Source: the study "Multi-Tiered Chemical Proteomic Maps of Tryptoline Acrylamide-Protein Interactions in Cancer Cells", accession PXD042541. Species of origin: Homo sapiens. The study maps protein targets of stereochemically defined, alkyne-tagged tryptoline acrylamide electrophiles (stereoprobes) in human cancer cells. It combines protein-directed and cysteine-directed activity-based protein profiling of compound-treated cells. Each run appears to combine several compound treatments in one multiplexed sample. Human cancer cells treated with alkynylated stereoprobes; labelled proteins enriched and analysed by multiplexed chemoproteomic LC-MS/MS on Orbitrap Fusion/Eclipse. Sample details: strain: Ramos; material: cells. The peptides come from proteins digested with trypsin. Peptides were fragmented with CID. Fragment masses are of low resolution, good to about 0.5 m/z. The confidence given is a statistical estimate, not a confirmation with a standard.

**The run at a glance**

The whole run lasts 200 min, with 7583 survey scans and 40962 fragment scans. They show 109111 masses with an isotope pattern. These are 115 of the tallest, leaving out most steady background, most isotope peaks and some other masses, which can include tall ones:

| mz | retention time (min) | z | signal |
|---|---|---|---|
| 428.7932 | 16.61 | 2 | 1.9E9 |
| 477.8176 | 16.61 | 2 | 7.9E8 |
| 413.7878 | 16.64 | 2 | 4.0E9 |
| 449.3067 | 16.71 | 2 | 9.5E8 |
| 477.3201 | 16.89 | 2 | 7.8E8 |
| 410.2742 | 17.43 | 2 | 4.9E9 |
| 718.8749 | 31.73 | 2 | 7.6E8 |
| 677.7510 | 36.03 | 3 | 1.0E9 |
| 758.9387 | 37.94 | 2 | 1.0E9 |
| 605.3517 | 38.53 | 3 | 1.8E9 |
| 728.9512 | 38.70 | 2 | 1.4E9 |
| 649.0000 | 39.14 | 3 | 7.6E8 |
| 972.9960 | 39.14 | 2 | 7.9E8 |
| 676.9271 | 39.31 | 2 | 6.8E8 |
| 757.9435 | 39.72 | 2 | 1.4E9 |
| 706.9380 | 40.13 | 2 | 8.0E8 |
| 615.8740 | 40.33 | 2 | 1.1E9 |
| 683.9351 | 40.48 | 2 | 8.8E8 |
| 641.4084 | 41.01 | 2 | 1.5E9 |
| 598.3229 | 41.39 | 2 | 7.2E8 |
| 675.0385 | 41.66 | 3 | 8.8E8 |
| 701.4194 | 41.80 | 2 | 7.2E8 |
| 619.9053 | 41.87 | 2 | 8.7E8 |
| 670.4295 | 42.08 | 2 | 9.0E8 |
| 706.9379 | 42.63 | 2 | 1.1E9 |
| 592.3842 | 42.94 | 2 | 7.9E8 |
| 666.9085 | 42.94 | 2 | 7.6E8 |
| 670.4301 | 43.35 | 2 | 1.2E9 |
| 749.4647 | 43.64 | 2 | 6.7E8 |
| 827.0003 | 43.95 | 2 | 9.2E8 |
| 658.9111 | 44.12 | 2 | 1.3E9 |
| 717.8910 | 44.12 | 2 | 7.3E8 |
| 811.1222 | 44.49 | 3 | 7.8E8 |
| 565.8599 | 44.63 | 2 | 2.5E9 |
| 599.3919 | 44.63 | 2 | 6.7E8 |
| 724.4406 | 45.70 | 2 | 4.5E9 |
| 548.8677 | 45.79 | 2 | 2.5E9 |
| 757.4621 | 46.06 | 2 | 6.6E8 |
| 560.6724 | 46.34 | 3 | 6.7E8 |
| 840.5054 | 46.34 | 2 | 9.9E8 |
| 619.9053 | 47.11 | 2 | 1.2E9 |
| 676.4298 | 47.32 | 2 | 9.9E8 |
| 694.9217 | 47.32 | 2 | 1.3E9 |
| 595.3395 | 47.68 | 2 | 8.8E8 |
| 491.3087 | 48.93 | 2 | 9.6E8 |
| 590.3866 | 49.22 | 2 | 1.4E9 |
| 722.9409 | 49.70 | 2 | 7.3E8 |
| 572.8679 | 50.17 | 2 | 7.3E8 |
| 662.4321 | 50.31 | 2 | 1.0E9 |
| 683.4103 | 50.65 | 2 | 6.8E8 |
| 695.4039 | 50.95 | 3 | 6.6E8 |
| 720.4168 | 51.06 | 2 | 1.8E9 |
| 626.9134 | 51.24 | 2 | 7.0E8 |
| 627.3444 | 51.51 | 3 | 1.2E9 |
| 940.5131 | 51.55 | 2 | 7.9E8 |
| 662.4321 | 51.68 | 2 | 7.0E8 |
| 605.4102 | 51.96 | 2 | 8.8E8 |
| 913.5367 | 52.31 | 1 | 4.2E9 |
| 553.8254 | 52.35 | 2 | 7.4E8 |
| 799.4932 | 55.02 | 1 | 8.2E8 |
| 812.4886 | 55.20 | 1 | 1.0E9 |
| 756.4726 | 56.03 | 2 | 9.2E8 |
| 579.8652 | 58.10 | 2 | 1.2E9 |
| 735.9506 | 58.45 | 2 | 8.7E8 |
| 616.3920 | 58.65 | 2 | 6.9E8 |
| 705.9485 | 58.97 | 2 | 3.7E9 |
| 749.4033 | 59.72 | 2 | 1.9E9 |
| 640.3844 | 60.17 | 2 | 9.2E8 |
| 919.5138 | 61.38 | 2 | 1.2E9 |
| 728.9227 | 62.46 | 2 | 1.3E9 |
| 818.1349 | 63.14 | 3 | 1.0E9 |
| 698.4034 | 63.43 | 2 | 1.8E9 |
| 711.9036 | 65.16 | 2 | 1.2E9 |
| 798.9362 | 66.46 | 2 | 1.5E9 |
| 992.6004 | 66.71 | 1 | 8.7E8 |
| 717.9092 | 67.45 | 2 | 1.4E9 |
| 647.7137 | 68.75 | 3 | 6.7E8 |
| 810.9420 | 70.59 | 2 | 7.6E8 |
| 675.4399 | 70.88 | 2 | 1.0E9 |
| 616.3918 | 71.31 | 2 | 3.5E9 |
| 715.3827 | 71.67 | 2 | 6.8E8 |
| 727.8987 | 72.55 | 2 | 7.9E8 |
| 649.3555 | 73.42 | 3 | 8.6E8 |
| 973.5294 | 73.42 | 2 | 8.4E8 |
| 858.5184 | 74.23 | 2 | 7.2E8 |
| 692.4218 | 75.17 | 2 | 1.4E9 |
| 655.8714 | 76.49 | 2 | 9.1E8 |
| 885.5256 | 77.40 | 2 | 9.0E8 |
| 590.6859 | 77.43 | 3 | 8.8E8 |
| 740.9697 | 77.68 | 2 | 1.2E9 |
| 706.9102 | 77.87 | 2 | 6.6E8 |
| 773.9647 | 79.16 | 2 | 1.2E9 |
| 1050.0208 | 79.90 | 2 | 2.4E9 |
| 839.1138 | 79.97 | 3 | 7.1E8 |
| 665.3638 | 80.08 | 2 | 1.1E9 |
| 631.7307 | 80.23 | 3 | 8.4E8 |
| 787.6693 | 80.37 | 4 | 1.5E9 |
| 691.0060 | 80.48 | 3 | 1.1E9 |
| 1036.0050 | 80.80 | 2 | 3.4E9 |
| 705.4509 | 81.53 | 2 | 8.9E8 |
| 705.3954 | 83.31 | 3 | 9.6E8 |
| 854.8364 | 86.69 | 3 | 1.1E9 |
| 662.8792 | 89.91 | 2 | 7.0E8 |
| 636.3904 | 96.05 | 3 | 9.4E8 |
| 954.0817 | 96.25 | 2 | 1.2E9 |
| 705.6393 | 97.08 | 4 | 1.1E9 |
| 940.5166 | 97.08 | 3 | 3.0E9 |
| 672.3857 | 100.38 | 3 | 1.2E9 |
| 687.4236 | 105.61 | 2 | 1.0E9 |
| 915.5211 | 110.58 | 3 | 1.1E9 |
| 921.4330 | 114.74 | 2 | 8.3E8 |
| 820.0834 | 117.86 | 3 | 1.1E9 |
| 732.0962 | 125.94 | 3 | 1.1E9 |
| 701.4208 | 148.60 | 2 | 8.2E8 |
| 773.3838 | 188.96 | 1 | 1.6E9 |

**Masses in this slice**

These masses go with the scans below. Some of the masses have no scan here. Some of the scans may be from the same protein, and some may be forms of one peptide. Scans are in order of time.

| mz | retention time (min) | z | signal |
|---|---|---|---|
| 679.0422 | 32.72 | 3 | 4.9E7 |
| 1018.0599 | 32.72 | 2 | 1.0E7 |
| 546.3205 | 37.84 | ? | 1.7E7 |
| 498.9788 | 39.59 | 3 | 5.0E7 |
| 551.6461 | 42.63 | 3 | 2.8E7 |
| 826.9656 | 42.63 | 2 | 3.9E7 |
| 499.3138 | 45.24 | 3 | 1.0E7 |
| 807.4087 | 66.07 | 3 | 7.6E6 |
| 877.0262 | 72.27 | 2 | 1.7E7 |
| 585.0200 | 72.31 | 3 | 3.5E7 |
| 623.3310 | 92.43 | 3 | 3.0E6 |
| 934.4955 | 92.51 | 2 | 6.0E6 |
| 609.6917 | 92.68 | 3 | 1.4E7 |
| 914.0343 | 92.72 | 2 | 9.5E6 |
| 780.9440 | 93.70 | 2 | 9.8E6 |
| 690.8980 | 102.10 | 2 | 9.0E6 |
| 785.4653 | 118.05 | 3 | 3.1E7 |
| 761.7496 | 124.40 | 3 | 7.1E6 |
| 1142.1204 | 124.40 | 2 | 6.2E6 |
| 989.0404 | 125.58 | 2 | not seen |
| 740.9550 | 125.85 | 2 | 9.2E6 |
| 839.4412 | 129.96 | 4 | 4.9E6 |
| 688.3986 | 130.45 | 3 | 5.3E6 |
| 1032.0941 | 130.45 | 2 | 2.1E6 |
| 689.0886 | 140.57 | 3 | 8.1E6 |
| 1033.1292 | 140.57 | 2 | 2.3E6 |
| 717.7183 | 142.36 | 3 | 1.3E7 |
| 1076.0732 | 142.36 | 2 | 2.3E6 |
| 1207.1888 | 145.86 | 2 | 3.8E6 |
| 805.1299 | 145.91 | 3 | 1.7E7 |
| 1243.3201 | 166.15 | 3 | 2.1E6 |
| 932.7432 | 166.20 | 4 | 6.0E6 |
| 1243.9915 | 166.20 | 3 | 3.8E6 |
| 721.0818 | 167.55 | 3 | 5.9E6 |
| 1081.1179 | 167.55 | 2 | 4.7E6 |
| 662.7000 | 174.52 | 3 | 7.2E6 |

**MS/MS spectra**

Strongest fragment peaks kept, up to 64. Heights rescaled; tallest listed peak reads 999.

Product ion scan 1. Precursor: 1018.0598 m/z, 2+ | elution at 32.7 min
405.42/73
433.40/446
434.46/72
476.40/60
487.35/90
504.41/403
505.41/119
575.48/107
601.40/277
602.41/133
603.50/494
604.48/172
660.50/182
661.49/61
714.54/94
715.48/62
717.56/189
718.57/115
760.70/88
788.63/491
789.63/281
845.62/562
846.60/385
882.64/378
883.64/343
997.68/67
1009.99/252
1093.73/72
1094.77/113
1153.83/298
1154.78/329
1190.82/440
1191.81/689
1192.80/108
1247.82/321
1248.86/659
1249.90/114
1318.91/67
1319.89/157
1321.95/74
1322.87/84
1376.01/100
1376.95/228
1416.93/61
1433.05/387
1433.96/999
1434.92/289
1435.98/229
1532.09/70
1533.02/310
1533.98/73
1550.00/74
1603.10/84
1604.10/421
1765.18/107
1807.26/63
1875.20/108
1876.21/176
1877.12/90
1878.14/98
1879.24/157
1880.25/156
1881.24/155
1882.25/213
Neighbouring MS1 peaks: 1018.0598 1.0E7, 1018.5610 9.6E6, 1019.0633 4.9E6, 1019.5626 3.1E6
Top hit: (tmtpro)-QAVGGAGPPNPAINGSAPR
Posterior probability: 99%
Competing matches: none found
Source protein: SHC-transforming protein 1 (SHC1, P29353)
Peak identities: a1 (405.42) | b1 (433.40) | b1 M+1 (434.46) | a2 (476.40) | y5 or b2-NH3 (487.35) | b2 (504.41) | b2 M+1 (505.41) | a3 (575.48) | y6 (601.40) | y6 M+1 (602.41) | b3 (603.50) | b3 M+1 (604.48) | b4 (660.50) | b4 M+1 (661.49) | y7 (714.54) | b5 (717.56) | b5 M+1 (718.57) | a6 (760.70) | b6 (788.63) | b6 M+1 (789.63) | b7 (845.62) | b7 M+1 (846.60) | y9 (882.64) | p-NH3++ (1009.99) | y11 (1093.73) | b10 (1153.83) | y12 (1190.82) | y13 (1247.82) | y14 (1318.91) | b12 (1321.95) | y15 (1376.01) | b13-H2O (1416.93) | y16 (1433.05) | y18 (1603.10)

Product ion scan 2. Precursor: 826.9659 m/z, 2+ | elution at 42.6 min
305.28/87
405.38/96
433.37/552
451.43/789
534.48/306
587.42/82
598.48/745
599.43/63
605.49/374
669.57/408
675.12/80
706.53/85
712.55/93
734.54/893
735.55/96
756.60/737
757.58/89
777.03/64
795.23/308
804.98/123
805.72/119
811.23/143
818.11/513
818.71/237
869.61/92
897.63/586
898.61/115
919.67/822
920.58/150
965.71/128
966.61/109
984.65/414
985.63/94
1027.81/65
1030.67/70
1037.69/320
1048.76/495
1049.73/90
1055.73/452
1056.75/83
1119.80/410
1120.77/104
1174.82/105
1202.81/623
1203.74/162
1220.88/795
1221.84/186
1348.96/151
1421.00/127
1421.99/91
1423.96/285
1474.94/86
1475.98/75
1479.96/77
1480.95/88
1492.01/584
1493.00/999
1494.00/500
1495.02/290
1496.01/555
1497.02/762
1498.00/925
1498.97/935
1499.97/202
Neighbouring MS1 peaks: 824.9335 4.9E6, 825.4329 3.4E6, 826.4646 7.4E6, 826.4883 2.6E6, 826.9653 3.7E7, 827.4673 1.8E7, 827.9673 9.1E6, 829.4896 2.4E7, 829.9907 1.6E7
Top hit: (tmtpro)-QTAEYSAFK(tmtpro)
Posterior probability: 99%
Competing matches: none found
Source protein: Outer dense fiber protein 2 (ODF2, Q5BJF6)
Peak identities: a1 (405.38) | b1 (433.37) | y1 (451.43) | b2 (534.48) | b3-H2O (587.42) | y2 (598.48) | y2 M+1 (599.43) | b3 (605.49) | y3 (669.57) | a4 (706.53) | b4 (734.54) | b4 M+1 (735.55) | y4 (756.60) | y4 M+1 (757.58) | p-H2O++ (818.11) | a5 (869.61) | b5 (897.63) | b5 M+1 (898.61) | y5 (919.67) | y5 M+1 (920.58) | b6 (984.65) | b6 M+1 (985.63) | a7 (1027.81) | y6-H2O (1030.67) | b7-H2O (1037.69) | y6 (1048.76) | y6 M+1 (1049.73) | b7 (1055.73) | b7 M+1 (1056.75) | y7 (1119.80) | y7 M+1 (1120.77) | b8 (1202.81) | y8 (1220.88) | y8 M+1 (1221.84)

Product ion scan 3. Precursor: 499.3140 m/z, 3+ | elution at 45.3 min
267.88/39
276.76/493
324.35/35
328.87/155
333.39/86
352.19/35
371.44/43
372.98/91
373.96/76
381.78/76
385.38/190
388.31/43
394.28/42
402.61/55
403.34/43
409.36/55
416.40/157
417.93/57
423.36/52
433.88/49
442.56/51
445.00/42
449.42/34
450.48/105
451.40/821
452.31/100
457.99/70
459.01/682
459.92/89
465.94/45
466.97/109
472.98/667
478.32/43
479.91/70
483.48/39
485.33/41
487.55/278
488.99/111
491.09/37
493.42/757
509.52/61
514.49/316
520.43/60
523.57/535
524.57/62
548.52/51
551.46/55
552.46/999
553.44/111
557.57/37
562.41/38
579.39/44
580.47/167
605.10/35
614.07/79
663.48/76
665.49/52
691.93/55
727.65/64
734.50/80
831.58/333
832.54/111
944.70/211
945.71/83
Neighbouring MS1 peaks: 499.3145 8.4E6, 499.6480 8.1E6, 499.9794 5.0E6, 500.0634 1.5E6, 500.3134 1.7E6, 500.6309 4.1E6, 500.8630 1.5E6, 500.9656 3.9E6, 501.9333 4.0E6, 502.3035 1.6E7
Top hit: LGVLHPDVITK(tmtpro)
Posterior probability: 99%
Competing matches: none found
Source protein: Phenylalanine--tRNA ligase beta subunit (FARSB, Q9NSD9)
Peak identities: y2++ (276.76) | y3++ (333.39) | b8++ (416.40) | y1 (451.40) | y1 M+1 (452.31) | b9++ (472.98) | y6++ (488.99) | p-H2O+++ (493.42) | b10-H2O++ (514.49) | b5 (520.43) | b10++ (523.57) | y2 (552.46) | y2 M+1 (553.44) | y7++ (557.57) | y8++ (614.07) | y9++ (663.48) | y3 (665.49) | b8 (831.58) | b8 M+1 (832.54) | b9 (944.70) | b9 M+1 (945.71)

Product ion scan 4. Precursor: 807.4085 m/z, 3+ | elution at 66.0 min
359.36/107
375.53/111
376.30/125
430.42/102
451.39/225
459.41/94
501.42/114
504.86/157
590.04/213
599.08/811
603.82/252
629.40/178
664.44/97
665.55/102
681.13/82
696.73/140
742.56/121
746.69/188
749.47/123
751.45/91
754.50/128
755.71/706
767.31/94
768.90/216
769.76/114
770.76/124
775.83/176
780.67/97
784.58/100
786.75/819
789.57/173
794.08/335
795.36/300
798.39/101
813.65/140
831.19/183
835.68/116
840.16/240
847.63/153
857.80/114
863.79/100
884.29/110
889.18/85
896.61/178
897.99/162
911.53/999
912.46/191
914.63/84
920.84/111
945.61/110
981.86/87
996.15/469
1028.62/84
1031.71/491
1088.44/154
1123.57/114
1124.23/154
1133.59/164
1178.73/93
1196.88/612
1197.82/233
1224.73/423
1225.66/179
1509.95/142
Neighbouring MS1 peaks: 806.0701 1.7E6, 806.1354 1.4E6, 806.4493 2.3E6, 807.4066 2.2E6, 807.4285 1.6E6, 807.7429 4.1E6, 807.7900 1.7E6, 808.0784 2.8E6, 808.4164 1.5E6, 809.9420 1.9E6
Top hit: (tmtpro)-AC(cam)QSC(cam)PSEPNTAALQAALAR
Posterior probability: 99%
Competing matches: none found
Source protein: Importin-4 (IPO4, Q8TEX9)
Peak identities: y3 (359.36) | b1 (376.30) | y4 (430.42) | y5 (501.42) | y12++ (599.08) | y6 (629.40) | b3 (664.44) | y7 (742.56) | b4 (751.45) | y15++ (755.71) | b11++ (768.90) | y8 (813.65) | b13-H2O++ (831.19) | y16++ (835.68) | b13++ (840.16) | b14++ (896.61) | b5 (911.53) | b5 M+1 (912.46) | b16++ (996.15) | b17++ (1031.71) | b18++ (1088.44) | b19++ (1123.57) | y12 (1196.88) | y12 M+1 (1197.82) | b8 (1224.73) | b8 M+1 (1225.66) | y15 (1509.95)

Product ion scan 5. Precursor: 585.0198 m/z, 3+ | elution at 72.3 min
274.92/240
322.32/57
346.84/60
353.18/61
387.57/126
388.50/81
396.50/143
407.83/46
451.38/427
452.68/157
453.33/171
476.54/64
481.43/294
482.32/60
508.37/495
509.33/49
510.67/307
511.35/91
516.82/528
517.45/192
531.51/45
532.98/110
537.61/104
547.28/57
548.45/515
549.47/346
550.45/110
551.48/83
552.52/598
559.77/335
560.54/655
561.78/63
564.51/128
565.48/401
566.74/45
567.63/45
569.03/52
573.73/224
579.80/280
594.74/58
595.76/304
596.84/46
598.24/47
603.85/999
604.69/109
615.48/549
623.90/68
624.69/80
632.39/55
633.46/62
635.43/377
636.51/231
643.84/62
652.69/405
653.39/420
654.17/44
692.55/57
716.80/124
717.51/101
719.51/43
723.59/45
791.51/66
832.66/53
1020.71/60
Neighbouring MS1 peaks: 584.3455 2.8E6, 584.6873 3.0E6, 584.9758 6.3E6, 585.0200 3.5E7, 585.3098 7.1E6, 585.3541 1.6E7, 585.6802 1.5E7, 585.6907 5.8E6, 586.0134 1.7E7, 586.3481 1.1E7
Top hit: (tmtpro)-SLQSALDVSPK(tmtpro)
Posterior probability: 99%
Competing matches: none found
Source protein: Serine/threonine-protein kinase VRK3 (VRK3, Q8IV63)
Peak identities: y2++ (274.92) | b5-H2O++ (387.57) | b5++ (396.50) | y1 (451.38) | b6++ (452.68) | b7++ (510.67) | y7++ (517.45) | y2 (548.45) | b8++ (559.77) | b3-H2O (615.48) | b3 (633.46) | y3 (635.43) | y4-NH3 (717.51) | b5 (791.51)

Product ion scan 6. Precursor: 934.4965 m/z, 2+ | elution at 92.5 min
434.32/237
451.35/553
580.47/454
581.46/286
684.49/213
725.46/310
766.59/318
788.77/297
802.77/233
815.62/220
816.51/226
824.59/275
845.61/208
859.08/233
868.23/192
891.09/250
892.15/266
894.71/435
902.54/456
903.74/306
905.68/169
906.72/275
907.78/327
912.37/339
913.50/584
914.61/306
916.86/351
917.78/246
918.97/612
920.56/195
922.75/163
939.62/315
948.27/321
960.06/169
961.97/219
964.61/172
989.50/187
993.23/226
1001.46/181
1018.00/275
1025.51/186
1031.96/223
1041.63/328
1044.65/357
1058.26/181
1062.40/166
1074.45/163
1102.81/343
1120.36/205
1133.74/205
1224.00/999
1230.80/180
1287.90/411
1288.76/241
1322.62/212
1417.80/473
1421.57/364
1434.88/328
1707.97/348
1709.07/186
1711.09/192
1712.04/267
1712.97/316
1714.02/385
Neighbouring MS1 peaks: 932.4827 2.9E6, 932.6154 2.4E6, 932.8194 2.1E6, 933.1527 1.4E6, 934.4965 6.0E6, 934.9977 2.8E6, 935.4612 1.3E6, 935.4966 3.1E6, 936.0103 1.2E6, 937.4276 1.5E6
Top hit: (tmtpro)-EFGSVDYWEK(tmtpro)
Posterior probability: 99%
Competing matches: none found
Source protein: eEF1A lysine and N-terminal methyltransferase (METTL13, Q8N6R0)
Peak identities: b1 (434.32) | y1 (451.35) | y2 (580.47) | b2 (581.46) | b4 (725.46) | y3 (766.59) | b5 (824.59) | b6 (939.62) | y5 (1044.65) | b7 (1102.81) | y7 (1230.80) | y8 (1287.90) | b8 (1288.76) | b9 (1417.80) | y9 (1434.88)

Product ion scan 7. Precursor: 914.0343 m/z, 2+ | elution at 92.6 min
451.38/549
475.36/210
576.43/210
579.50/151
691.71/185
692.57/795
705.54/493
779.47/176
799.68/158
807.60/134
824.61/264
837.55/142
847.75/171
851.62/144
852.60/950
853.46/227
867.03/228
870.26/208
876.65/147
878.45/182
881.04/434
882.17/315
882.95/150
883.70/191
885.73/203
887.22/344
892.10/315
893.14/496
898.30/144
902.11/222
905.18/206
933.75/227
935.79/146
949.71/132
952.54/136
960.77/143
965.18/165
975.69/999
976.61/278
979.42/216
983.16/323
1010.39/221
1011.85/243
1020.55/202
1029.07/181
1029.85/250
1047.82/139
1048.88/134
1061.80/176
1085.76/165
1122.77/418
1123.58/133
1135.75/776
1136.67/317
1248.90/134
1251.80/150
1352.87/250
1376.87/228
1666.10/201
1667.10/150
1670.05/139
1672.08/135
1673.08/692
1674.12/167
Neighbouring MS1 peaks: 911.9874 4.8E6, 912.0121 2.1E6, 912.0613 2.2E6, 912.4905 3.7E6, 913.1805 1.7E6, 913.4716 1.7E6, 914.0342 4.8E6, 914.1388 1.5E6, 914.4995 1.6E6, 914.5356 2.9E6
Top hit: (tmtpro)-GLTEFPADLQK(tmtpro)
Posterior probability: 99%
Competing matches: none found
Source protein: Leucine-rich repeat-containing protein 57 (LRRC57, Q8N9N7)
Peak identities: y1 (451.38) | b2 (475.36) | b3 (576.43) | y2 (579.50) | y3 (692.57) | b4 (705.54) | y4 (807.60) | a5 (824.61) | b5 (852.60) | b5 M+1 (853.46) | p-H2O++ (905.18) | b6 (949.71) | y6 (975.69) | y6 M+1 (976.61) | b7 (1020.55) | y7 (1122.77) | y7 M+1 (1123.58) | b8 (1135.75) | b8 M+1 (1136.67) | b9 (1248.90) | y8 (1251.80) | y9 (1352.87) | b10 (1376.87)

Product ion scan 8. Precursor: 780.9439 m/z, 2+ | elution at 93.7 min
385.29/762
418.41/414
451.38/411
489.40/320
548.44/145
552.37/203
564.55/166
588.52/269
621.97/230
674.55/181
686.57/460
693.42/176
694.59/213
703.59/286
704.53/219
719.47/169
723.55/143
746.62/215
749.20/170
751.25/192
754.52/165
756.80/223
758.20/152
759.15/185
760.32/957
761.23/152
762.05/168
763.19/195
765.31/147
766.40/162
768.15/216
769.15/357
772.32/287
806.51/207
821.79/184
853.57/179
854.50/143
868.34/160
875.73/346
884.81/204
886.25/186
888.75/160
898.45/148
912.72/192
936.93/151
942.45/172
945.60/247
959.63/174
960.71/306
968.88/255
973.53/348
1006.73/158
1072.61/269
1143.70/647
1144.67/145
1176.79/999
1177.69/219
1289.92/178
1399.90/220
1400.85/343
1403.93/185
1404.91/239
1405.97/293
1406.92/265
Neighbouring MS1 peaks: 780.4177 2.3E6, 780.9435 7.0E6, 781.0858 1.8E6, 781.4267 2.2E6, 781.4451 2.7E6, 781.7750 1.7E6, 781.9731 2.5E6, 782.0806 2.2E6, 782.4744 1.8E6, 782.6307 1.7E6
Top hit: (tmtpro)-IAVGTEWDIPR
Posterior probability: 99%
Competing matches: none found
Source protein: Folliculin-interacting protein 1 (FNIP1, Q8TF40)
Peak identities: y3 (385.29) | b1 (418.41) | b2 (489.40) | b3 (588.52) | y5 (686.57) | b5 (746.62) | p-H2O++ (772.32) | b6 (875.73) | y8 (973.53) | y9 (1072.61) | y10 (1143.70) | y10 M+1 (1144.67) | b8 (1176.79) | b8 M+1 (1177.69) | b9 (1289.92)

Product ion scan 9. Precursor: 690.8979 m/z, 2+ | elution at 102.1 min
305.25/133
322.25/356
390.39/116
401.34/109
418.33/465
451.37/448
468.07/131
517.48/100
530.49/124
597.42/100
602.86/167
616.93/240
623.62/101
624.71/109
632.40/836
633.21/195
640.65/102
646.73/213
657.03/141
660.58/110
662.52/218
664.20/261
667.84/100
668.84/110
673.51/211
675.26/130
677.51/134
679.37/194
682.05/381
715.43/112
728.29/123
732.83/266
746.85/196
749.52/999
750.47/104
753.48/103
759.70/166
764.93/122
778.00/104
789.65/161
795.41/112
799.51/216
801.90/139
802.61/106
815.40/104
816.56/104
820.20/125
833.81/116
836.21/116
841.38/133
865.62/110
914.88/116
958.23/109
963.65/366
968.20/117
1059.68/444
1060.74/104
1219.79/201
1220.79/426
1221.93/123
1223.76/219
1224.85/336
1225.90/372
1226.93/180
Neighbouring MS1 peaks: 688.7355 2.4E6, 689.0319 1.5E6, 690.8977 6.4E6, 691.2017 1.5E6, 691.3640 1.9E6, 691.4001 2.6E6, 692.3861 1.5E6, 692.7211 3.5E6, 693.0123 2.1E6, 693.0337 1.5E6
Top hit: (tmtpro)-IVDALNEFR
Posterior probability: 99%
Competing matches: none found
Source protein: Folliculin-interacting protein 1 (FNIP1, Q8TF40)
Peak identities: y2-NH3 (305.25) | y2 (322.25) | a1 (390.39) | b1 (418.33) | y3 (451.37) | b2 (517.48) | b3 (632.40) | b3 M+1 (633.21) | p-H2O++ (682.05) | y6 (749.52) | y6 M+1 (750.47) | b5 (816.56) | y8 (963.65) | b7 (1059.68) | b7 M+1 (1060.74)

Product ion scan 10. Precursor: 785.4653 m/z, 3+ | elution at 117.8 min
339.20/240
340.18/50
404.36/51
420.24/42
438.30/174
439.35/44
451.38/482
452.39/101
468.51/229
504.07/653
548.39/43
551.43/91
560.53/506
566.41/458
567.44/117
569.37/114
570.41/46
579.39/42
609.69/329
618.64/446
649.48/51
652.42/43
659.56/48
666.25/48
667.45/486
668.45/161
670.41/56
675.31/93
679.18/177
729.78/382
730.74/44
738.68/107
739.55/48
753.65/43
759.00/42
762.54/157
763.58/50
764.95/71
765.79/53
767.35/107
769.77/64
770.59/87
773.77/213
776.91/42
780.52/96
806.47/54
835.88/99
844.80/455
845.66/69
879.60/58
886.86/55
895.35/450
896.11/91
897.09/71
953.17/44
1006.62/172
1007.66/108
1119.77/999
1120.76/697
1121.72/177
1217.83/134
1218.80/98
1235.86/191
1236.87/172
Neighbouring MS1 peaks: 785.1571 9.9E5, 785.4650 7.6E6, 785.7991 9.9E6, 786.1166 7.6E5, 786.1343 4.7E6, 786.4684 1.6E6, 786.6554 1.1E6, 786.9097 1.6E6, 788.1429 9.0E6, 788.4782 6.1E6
Top hit: (tmtpro)-VTTSLEALPTGTVLTDK(tmtpro)
Posterior probability: 99%
Competing matches: none found
Source protein: Serine/threonine-protein kinase VRK3 (VRK3, Q8IV63)
Peak identities: b1 (404.36) | y1 (451.38) | y1 M+1 (452.39) | b6++ (468.51) | b7++ (504.07) | y2-H2O (548.39) | b8-H2O++ (551.43) | b8++ (560.53) | y2 (566.41) | y2 M+1 (567.44) | y9++ (618.64) | y3-H2O (649.48) | b10++ (659.56) | y3 (667.45) | y3 M+1 (668.45) | y10++ or b4-H2O (675.31) | b11-H2O++ (679.18) | b12++ (738.68) | y4-H2O (762.54) | y4 (780.52) | b5 (806.47) | b14++ (844.80) | y5 (879.60) | b15++ (895.35) | b7 (1006.62) | b7 M+1 (1007.66) | b8 (1119.77) | b8 M+1 (1120.76) | y9 (1235.86) | y9 M+1 (1236.87)

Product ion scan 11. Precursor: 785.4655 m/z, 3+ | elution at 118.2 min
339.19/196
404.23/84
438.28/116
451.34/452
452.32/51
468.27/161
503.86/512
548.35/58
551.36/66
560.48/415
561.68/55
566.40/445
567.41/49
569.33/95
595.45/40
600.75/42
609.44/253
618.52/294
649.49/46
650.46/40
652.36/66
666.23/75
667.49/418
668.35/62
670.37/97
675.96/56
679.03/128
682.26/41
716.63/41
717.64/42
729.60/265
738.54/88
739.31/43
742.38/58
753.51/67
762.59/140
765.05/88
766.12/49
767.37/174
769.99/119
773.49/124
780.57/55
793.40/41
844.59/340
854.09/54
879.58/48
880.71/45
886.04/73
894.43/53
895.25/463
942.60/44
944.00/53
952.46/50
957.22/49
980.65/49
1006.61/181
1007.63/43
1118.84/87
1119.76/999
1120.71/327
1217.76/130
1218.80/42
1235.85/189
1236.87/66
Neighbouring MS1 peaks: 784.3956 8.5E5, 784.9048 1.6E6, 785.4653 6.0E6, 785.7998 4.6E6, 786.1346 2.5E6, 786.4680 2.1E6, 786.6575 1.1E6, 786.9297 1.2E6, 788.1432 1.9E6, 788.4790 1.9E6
The same precursor as scan 10 and at about the same time. Shared peaks include that scan's b15++, y1, y2, y3, y4, y5, y9 and y9++.
Top hit: (tmtpro)-VTTSLEALPTGTVLTDK(tmtpro)
Posterior probability: 99%
Competing matches: none found
Source protein: Serine/threonine-protein kinase VRK3 (VRK3, Q8IV63)
Peak identities: y1 (451.34) | y1 M+1 (452.32) | b7++ (503.86) | y2-H2O (548.35) | b8-H2O++ (551.36) | b8++ (560.48) | y2 (566.40) | y2 M+1 (567.41) | y9++ (618.52) | y3-H2O (649.49) | y3 (667.49) | y3 M+1 (668.35) | b11-H2O++ (679.03) | b12-H2O++ (729.60) | b12++ (738.54) | y4-H2O (762.59) | y4 (780.57) | b14++ (844.59) | y5 (879.58) | b15-H2O++ (886.04) | b15++ (895.25) | y6 (980.65) | b7 (1006.61) | b7 M+1 (1007.63) | b8 (1119.76) | b8 M+1 (1120.71) | y9-H2O (1217.76) | y9-H2O M+1 (1218.80) | y9 (1235.85) | y9 M+1 (1236.87)

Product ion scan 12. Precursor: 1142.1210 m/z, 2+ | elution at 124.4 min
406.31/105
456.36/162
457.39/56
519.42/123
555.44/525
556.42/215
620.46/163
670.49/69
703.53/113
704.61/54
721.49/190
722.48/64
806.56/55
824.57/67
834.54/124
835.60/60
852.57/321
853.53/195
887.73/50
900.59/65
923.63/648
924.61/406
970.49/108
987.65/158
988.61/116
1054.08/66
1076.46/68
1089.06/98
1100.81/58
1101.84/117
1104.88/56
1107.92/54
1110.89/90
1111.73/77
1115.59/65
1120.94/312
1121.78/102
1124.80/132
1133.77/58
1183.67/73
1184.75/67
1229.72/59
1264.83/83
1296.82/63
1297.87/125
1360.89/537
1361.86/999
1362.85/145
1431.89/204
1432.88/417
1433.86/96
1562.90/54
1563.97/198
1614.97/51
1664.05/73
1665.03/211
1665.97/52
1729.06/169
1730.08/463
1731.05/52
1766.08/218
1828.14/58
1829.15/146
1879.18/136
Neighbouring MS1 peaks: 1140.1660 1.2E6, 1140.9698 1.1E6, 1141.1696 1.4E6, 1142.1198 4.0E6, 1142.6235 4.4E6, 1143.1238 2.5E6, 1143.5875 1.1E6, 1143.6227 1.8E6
Top hit: (tmtpro)-TLTTMAPYLSTEDVPLAR
Posterior probability: 99%
Competing matches: none found
Source protein: Importin-4 (IPO4, Q8TEX9)
Peak identities: b1 (406.31) | y4 (456.36) | y4 M+1 (457.39) | b2 (519.42) | y5 (555.44) | y5 M+1 (556.42) | b3 (620.46) | y6 (670.49) | b4-H2O (703.53) | b4-H2O M+1 (704.61) | b4 (721.49) | b4 M+1 (722.48) | a5 (824.57) | b5-H2O (834.54) | b5-H2O M+1 (835.60) | b5 (852.57) | b5 M+1 (853.53) | y8 (900.59) | b6 (923.63) | b6 M+1 (924.61) | y9-NH3 (970.49) | y9 (987.65) | y9 M+1 (988.61) | y10 (1100.81) | b8 (1183.67) | b8 M+1 (1184.75) | b9 (1296.82) | y12 (1360.89) | y13 (1431.89) | y14 (1562.90) | y15 (1664.05) | b13 (1729.06) | b14 (1828.14)

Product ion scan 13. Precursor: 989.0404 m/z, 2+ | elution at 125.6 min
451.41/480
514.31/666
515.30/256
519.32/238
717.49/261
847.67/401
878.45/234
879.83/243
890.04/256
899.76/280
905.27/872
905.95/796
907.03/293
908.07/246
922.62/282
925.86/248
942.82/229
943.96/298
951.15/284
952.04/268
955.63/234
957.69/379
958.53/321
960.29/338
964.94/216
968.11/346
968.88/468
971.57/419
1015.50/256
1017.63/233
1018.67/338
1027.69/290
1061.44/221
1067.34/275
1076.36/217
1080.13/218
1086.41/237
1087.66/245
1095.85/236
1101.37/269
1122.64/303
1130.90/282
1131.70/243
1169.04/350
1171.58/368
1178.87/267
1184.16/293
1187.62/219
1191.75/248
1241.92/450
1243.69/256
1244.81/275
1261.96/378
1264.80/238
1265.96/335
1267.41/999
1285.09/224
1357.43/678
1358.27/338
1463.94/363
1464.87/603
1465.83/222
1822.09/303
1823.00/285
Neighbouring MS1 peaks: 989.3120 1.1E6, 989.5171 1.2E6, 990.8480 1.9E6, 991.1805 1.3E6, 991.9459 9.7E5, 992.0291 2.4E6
Top hit: (tmtpro)-VDVVC(cam)LASLSDPELR
Posterior probability: 90%
Competing matches: none found
Source protein: Integrator complex subunit 2 (INTS2, Q9H0H0)
Peak identities: y4 (514.31) | y4 M+1 (515.30) | b2 (519.32) | b4 (717.49) | y11-NH3 or b9-H2O (1243.69) | b9 (1261.96) | b11 (1463.94)

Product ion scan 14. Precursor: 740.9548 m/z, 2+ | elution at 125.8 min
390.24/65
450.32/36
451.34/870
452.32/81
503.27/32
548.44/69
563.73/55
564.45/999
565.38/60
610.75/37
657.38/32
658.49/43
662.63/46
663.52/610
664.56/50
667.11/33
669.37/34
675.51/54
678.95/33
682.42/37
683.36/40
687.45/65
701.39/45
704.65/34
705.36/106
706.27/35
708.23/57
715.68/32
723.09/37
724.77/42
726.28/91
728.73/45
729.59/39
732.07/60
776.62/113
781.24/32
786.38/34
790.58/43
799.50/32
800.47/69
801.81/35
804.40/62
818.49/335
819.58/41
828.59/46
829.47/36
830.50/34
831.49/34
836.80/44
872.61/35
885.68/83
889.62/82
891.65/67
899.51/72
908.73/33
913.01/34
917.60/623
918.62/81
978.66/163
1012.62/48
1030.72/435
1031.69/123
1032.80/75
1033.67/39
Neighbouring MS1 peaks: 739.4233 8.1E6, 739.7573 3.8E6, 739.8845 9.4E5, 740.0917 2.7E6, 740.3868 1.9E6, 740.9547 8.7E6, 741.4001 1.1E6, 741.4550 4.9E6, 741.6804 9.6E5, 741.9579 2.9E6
Top hit: LFEISDIVIK(tmtpro)
Posterior probability: 99%
Competing matches: none found
Source protein: Phenylalanine--tRNA ligase beta subunit (FARSB, Q9NSD9)
Peak identities: b3 (390.24) | y1 (451.34) | y1 M+1 (452.32) | b4 (503.27) | y2 (564.45) | y2 M+1 (565.38) | y3 (663.52) | y3 M+1 (664.56) | b6-H2O (687.45) | b6 (705.36) | b6 M+1 (706.27) | y4 (776.62) | b7-H2O (800.47) | b7 (818.49) | b7 M+1 (819.58) | a8 (889.62) | y5 (891.65) | b8-H2O (899.51) | b8 (917.60) | b8 M+1 (918.62) | y6 (978.66) | b9-H2O (1012.62) | b9 (1030.72) | b9 M+1 (1031.69)

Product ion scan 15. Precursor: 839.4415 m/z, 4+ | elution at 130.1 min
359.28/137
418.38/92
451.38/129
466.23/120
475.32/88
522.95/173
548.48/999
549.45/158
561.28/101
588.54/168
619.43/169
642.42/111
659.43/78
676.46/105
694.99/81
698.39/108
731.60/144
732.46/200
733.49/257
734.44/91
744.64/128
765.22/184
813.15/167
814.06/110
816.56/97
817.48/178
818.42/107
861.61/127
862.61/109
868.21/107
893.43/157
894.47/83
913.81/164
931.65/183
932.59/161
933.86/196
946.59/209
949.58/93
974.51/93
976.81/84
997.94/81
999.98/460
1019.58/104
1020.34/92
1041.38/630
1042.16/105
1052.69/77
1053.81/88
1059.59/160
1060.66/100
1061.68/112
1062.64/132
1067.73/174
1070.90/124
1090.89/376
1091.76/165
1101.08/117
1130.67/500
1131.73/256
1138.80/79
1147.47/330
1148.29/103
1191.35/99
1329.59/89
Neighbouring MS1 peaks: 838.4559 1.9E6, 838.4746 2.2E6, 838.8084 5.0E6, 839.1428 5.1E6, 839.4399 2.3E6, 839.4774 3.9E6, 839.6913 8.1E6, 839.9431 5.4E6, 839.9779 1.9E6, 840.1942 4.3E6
Top hit: (tmtpro)-LGGGSGESILVSQLQHGLTLEFEHSDSPR
Posterior probability: 99%
Competing matches: none found
Source protein: Integrator complex subunit 2 (INTS2, Q9H0H0)
Peak identities: y3 (359.28) | b1 (418.38) | b2 (475.32) | y5 (561.28) | b5 (676.46) | y6 (698.39) | b6 (733.49) | b6 M+1 (734.44) | y20+++ (765.22) | y14++ (813.15) | b8 (949.58) | y8 (974.51) | y17++ (997.94) | b26+++ (999.98) | b18++ (1019.58) | y18++ (1041.38) | b9 (1062.64) | y19++ (1090.89) | y20++ (1147.47) | b21++ (1191.35) | b23++ (1329.59)

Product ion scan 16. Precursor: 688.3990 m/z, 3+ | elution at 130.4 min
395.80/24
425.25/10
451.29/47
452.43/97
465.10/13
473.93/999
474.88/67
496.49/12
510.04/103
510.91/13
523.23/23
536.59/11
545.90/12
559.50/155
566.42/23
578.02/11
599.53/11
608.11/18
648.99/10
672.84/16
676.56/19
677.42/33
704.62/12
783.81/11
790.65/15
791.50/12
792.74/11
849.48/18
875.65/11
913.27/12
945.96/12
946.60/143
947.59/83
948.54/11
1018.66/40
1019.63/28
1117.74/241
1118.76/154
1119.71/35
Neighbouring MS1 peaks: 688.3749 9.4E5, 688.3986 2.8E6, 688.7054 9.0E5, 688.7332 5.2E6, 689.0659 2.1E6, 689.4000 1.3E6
Top hit: (tmtpro)-IMQLLDVPPGEDK(tmtpro)
Posterior probability: 99%
Competing matches: none found
Source protein: Phenylalanine--tRNA ligase beta subunit (FARSB, Q9NSD9)
Peak identities: b4++ (395.80) | y1 (451.29) | b5++ (452.43) | y6++ (473.93) | b6++ (510.04) | y7++ (523.23) | b7++ (559.50) | y2 (566.42) | y6 (946.60) | y6 M+1 (947.59) | b6 (1018.66) | b6 M+1 (1019.63) | b7 (1117.74) | b7 M+1 (1118.76)

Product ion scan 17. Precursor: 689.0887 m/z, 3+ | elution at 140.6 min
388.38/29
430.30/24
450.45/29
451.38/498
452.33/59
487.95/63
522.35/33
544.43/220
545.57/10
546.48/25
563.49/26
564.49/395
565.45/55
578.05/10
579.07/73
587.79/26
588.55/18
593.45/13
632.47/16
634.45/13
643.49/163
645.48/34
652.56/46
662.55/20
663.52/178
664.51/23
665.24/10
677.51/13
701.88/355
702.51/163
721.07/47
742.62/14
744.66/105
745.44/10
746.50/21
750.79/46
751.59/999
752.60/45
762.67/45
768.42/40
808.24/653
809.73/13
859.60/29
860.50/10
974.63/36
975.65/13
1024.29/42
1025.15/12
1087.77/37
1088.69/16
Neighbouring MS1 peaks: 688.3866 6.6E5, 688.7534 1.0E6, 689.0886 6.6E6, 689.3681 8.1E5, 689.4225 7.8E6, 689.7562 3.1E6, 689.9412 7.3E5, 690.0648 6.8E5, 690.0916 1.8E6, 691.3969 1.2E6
Top hit: (tmtpro)-DIVNIDISEVVIK(tmtpro)
Posterior probability: 99%
Competing matches: none found
Source protein: eEF1A lysine and N-terminal methyltransferase (METTL13, Q8N6R0)
Peak identities: y1 (451.38) | y1 M+1 (452.33) | b6++ (487.95) | b7++ (544.43) | y2 (564.49) | y2 M+1 (565.45) | b8-H2O++ (579.07) | b3 (632.47) | b9-H2O++ (643.49) | y3 (663.52) | y3 M+1 (664.51) | b10++ (701.88) | y4-H2O (744.66) | b4 (746.50) | b11++ (751.59) | y4 (762.67) | b12++ (808.24) | b5 (859.60) | b5 M+1 (860.50) | b6 (974.63) | b6 M+1 (975.65) | b7 (1087.77) | b7 M+1 (1088.69)

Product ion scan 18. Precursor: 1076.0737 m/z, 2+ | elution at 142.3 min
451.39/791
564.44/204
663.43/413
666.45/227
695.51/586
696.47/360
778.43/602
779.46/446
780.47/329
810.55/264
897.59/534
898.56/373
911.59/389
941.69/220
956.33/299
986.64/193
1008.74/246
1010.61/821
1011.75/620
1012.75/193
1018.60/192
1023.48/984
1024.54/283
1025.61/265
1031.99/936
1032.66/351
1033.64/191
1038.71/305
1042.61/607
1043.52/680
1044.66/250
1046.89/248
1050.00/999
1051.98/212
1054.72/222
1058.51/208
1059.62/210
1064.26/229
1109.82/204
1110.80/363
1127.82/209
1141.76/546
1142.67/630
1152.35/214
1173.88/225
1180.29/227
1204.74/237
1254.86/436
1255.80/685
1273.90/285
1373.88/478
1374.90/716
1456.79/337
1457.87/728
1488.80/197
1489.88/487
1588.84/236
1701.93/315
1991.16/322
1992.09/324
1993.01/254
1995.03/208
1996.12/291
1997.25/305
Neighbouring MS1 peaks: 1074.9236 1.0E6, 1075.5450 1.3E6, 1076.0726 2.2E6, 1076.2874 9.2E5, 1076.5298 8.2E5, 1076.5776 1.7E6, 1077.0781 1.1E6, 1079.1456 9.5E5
Top hit: (tmtpro)-GWDDTYVLSDMLK(tmtpro)
Posterior probability: 99%
Competing matches: none found
Source protein: eEF1A lysine and N-terminal methyltransferase (METTL13, Q8N6R0)
Peak identities: y1 (451.39) | y2 (564.44) | b3 (663.43) | y3 (695.51) | b4 (778.43) | y4 (810.55) | y5 (897.59) | y5 M+1 (898.56) | y6 (1010.61) | y6 M+1 (1011.75) | b6 (1042.61) | y7 (1109.82) | b7 (1141.76) | y9 (1373.88) | b10 (1456.79) | y10 (1488.80)

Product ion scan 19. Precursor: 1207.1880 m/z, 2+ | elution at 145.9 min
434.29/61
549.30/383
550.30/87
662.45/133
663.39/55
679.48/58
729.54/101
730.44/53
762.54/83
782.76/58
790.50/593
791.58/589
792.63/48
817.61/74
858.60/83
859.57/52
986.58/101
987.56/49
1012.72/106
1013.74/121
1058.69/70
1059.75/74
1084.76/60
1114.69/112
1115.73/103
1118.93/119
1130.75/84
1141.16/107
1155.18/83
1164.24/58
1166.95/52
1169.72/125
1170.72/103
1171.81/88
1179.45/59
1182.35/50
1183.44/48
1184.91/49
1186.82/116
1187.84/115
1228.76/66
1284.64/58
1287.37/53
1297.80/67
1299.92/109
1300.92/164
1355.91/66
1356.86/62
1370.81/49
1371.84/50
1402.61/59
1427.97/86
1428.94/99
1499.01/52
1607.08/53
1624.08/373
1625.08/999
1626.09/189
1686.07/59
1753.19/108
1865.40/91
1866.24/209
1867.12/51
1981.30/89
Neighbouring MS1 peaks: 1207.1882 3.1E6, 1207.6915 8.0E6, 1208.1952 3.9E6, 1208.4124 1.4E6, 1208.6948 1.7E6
Top hit: (tmtpro)-EDLQPVQIQSLETLGVLAR
Posterior probability: 99%
Competing matches: none found
Source protein: Importin-4 (IPO4, Q8TEX9)
Peak identities: b1 (434.29) | b2 (549.30) | b2 M+1 (550.30) | b3 (662.45) | b3 M+1 (663.39) | y7 (729.54) | y7 M+1 (730.44) | a4 (762.54) | b4 (790.50) | y8 (858.60) | b6 (986.58) | b6 M+1 (987.56) | y10 (1058.69) | b7 (1114.69) | y11-NH3 (1169.72) | y11-NH3 M+1 (1170.72) | y11 (1186.82) | y12 (1299.92) | b9 (1355.91) | b9 M+1 (1356.86) | y13 (1427.97) | y15-NH3 (1607.08) | y15 (1624.08) | y17 (1865.40)

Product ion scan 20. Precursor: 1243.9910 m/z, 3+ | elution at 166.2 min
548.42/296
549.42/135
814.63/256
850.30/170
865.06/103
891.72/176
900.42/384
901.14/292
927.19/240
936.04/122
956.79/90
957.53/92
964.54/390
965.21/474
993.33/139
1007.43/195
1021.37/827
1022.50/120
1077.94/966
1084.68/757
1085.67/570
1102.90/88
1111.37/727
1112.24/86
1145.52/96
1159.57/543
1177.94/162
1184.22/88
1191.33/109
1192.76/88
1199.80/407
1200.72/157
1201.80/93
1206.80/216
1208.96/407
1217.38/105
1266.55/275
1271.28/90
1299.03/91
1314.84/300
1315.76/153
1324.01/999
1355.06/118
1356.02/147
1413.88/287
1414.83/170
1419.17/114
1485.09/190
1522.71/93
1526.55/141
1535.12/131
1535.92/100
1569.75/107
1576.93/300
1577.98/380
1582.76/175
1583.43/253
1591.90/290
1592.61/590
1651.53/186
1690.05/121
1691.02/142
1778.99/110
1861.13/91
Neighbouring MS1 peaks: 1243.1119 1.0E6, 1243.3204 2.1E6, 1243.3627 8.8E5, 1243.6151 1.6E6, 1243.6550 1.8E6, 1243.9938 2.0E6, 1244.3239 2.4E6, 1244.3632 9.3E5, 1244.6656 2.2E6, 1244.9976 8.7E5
Top hit: (tmtpro)-EEFK(tmtpro)QEVEATAGLLYVDDPNWSGIGVVR
Posterior probability: 90%
Competing matches: none found
Source protein: Pyridoxal-dependent decarboxylase domain-containing protein 1 (PDXDC1, Q6P996)
Peak identities: b8++ (814.63) | b9++ (850.30) | b12++ (964.54) | b13++ (1021.37) | b14++ (1077.94) | y10 (1084.68) | y10 M+1 (1085.67) | b15++ (1159.57) | y11 (1199.80) | y11 M+1 (1200.72) | b16++ (1208.96) | b17++ (1266.55) | y12 (1314.84) | y12 M+1 (1315.76) | b18++ (1324.01) | y13 (1413.88) | y13 M+1 (1414.83) | b21++ (1522.71) | y14 (1576.93) | y15 (1690.05) | y15 M+1 (1691.02)

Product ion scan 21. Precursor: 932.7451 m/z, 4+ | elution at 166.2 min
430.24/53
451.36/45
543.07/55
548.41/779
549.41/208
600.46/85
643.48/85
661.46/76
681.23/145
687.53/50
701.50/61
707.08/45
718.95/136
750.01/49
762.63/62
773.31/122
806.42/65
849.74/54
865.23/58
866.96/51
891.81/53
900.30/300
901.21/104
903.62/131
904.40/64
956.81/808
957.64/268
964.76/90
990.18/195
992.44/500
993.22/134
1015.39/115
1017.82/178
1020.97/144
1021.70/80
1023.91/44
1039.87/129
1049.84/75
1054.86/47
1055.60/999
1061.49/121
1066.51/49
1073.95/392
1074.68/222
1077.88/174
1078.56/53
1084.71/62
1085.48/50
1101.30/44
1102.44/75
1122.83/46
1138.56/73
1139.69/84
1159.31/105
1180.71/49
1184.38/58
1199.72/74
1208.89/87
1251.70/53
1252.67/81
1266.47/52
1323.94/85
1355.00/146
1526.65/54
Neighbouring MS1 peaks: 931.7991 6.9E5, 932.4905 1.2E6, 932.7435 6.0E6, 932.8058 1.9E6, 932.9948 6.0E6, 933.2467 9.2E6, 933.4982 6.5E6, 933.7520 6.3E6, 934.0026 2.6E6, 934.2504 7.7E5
Top hit: (tmtpro)-ADIIHAC(cam)DIVEDAAIAYGYNNIQMTLPK(tmtpro)
Posterior probability: 90%
Competing matches: none found
Source protein: Phenylalanine--tRNA ligase beta subunit (FARSB, Q9NSD9)
Peak identities: y1 (451.36) | y2 (548.41) | y2 M+1 (549.41) | y3-H2O (643.48) | y3 (661.46) | b10++ (707.08) | y4 (762.63) | b14++ (900.30) | b15++ (956.81) | b16++ (992.44) | y6 (1021.70) | b17++ (1073.95)

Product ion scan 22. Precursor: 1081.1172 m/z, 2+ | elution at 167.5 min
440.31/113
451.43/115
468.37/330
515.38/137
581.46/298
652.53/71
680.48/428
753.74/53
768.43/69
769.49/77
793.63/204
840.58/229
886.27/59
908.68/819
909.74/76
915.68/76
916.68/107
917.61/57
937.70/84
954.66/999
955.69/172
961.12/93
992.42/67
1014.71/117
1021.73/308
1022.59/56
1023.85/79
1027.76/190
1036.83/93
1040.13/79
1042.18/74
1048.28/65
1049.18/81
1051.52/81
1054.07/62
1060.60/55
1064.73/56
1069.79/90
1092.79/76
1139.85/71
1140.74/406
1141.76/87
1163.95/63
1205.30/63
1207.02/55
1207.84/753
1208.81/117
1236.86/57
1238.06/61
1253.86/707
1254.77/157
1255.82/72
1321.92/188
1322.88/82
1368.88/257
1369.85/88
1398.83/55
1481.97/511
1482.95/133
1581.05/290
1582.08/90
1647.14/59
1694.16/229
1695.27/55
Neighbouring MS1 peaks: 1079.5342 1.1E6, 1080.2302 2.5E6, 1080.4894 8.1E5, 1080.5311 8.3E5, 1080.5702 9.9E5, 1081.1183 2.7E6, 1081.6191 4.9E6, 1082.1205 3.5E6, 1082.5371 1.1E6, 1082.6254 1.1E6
Top hit: (tmtpro)-YLVLDIADNPVENIIR
Posterior probability: 99%
Competing matches: none found
Source protein: Serine/threonine/tyrosine-interacting protein (STYX, Q8WUJ0)
Peak identities: a1 (440.31) | b1 (468.37) | y4 (515.38) | b2 (581.46) | a3 (652.53) | b3 (680.48) | b4 (793.63) | y7 (840.58) | b5 (908.68) | b5 M+1 (909.74) | y8-NH3 (937.70) | y8 (954.66) | y8 M+1 (955.69) | b6 (1021.73) | b6 M+1 (1022.59) | a7 (1064.73) | y9 (1069.79) | b7 (1092.79) | y10 (1140.74) | y10 M+1 (1141.76) | b8 (1207.84) | b8 M+1 (1208.81) | y11-NH3 (1236.86) | y11 (1253.86) | y11 M+1 (1254.77) | b9 (1321.92) | b9 M+1 (1322.88) | y12 (1368.88) | y12 M+1 (1369.85) | y13 (1481.97) | y13 M+1 (1482.95) | y14 (1581.05) | y14 M+1 (1582.08) | b12 (1647.14) | y15 (1694.16) | y15 M+1 (1695.27)

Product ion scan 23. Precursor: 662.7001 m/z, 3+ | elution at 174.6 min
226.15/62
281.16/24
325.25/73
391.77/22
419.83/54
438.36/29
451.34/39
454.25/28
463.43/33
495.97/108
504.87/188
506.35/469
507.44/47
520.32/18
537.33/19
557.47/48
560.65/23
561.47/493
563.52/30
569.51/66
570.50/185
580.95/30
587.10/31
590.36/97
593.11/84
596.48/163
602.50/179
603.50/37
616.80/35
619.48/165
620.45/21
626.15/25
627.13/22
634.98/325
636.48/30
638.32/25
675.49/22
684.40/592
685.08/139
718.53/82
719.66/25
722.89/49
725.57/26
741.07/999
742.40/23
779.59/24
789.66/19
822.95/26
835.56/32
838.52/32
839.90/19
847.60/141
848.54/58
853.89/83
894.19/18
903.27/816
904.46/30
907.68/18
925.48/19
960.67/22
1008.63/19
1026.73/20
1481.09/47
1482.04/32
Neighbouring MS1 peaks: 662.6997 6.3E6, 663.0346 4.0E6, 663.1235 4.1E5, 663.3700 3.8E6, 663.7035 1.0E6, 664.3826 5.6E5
Top hit: (tmtpro)-GFSELSTLEVLPQVY
Posterior probability: 99%
Competing matches: none found
Source protein: tRNA (adenine(58)-N(1))-methyltransferase catalytic subunit TRMT61A (TRMT61A, Q96FX7)
Peak identities: y2 (281.16) | b7-H2O++ (504.87) | y4 (506.35) | y4 M+1 (507.44) | b8-H2O++ (561.47) | b8++ (570.50) | b3 (596.48) | y5-NH3 (602.50) | y5-NH3 M+1 (603.50) | y5 (619.48) | y5 M+1 (620.45) | b9++ (634.98) | b10-H2O++ (675.49) | b10++ (684.40) | y6 (718.53) | y6 M+1 (719.66) | b4 (725.57) | b11++ (741.07) | b5 (838.52) | y7 (847.60) | y7 M+1 (848.54) | b13++ (853.89) | b14++ (903.27) | y8 (960.67) | b7 (1026.73)

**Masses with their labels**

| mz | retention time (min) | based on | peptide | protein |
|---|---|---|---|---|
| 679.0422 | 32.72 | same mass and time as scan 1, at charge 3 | (tmtpro)-QAVGGAGPPNPAINGSAPR | SHC1 |
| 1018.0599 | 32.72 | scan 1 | (tmtpro)-QAVGGAGPPNPAINGSAPR | SHC1 |
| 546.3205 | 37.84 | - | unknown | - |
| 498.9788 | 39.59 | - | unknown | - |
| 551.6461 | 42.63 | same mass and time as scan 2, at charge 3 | (tmtpro)-QTAEYSAFK(tmtpro) | ODF2 |
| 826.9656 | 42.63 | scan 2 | (tmtpro)-QTAEYSAFK(tmtpro) | ODF2 |
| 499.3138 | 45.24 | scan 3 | LGVLHPDVITK(tmtpro) | FARSB |
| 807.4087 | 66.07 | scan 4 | (tmtpro)-AC(cam)QSC(cam)PSEPNTAALQAALAR | IPO4 |
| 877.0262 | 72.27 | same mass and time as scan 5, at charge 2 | (tmtpro)-SLQSALDVSPK(tmtpro) | VRK3 |
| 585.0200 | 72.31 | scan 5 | (tmtpro)-SLQSALDVSPK(tmtpro) | VRK3 |
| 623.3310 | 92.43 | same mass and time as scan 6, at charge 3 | (tmtpro)-EFGSVDYWEK(tmtpro) | METTL13 |
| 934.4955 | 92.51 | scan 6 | (tmtpro)-EFGSVDYWEK(tmtpro) | METTL13 |
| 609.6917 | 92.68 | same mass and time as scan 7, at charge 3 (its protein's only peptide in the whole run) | (tmtpro)-GLTEFPADLQK(tmtpro) | LRRC57 (rests on one peptide) |
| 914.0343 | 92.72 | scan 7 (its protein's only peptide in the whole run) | (tmtpro)-GLTEFPADLQK(tmtpro) | LRRC57 (rests on one peptide) |
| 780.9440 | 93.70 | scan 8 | (tmtpro)-IAVGTEWDIPR | FNIP1 |
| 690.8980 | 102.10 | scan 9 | (tmtpro)-IVDALNEFR | FNIP1 |
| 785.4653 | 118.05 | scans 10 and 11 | (tmtpro)-VTTSLEALPTGTVLTDK(tmtpro) | VRK3 |
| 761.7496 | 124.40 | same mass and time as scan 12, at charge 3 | (tmtpro)-TLTTMAPYLSTEDVPLAR | IPO4 |
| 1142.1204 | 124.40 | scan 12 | (tmtpro)-TLTTMAPYLSTEDVPLAR | IPO4 |
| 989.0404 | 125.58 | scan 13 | (tmtpro)-VDVVC(cam)LASLSDPELR | INTS2 |
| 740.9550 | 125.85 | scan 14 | LFEISDIVIK(tmtpro) | FARSB |
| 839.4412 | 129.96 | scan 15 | (tmtpro)-LGGGSGESILVSQLQHGLTLEFEHSDSPR | INTS2 |
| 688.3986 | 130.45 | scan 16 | (tmtpro)-IMQLLDVPPGEDK(tmtpro) | FARSB |
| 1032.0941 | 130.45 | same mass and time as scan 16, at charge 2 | (tmtpro)-IMQLLDVPPGEDK(tmtpro) | FARSB |
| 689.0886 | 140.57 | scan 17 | (tmtpro)-DIVNIDISEVVIK(tmtpro) | METTL13 |
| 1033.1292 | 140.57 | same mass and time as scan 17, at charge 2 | (tmtpro)-DIVNIDISEVVIK(tmtpro) | METTL13 |
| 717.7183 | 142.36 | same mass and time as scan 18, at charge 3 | (tmtpro)-GWDDTYVLSDMLK(tmtpro) | METTL13 |
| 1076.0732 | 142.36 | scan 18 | (tmtpro)-GWDDTYVLSDMLK(tmtpro) | METTL13 |
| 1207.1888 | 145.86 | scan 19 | (tmtpro)-EDLQPVQIQSLETLGVLAR | IPO4 |
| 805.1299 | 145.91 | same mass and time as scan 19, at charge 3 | (tmtpro)-EDLQPVQIQSLETLGVLAR | IPO4 |
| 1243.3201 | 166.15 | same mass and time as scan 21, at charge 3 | (tmtpro)-ADIIHAC(cam)DIVEDAAIAYGYNNIQMTLPK(tmtpro) | FARSB |
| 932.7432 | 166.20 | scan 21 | (tmtpro)-ADIIHAC(cam)DIVEDAAIAYGYNNIQMTLPK(tmtpro) | FARSB |
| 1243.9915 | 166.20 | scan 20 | (tmtpro)-EEFK(tmtpro)QEVEATAGLLYVDDPNWSGIGVVR | PDXDC1 |
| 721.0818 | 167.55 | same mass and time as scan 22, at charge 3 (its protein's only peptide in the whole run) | (tmtpro)-YLVLDIADNPVENIIR | STYX (rests on one peptide) |
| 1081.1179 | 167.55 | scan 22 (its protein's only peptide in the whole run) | (tmtpro)-YLVLDIADNPVENIIR | STYX (rests on one peptide) |
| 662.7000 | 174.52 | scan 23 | (tmtpro)-GFSELSTLEVLPQVY | TRMT61A |

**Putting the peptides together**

- Scans 3, 14, 16 and 21: 4 peptides of Phenylalanine--tRNA ligase beta subunit (FARSB, Q9NSD9). These scans cover residues 356-383, 474-483, 518-530 and 561-571 of its 589 residues.
- Scans 4, 12 and 19: 3 peptides of Importin-4 (IPO4, Q8TEX9). These scans cover residues 183-200, 535-553 and 731-750 of its 1081 residues.
- Scans 5, 10 and 11: 2 peptides of Serine/threonine-protein kinase VRK3 (VRK3, Q8IV63). These scans cover residues 145-161 and 265-275 of its 474 residues.
- Scans 6, 17 and 18: 3 peptides of eEF1A lysine and N-terminal methyltransferase (METTL13, Q8N6R0). These scans cover residues 10-19, 73-85 and 682-694 of its 699 residues.
- Scans 8 and 9: 2 peptides of Folliculin-interacting protein 1 (FNIP1, Q8TF40). These scans cover residues 393-401 and 925-935 of its 1166 residues.
- Scans 13 and 15: 2 peptides of Integrator complex subunit 2 (INTS2, Q9H0H0). These scans cover residues 29-43 and 109-137 of its 1204 residues.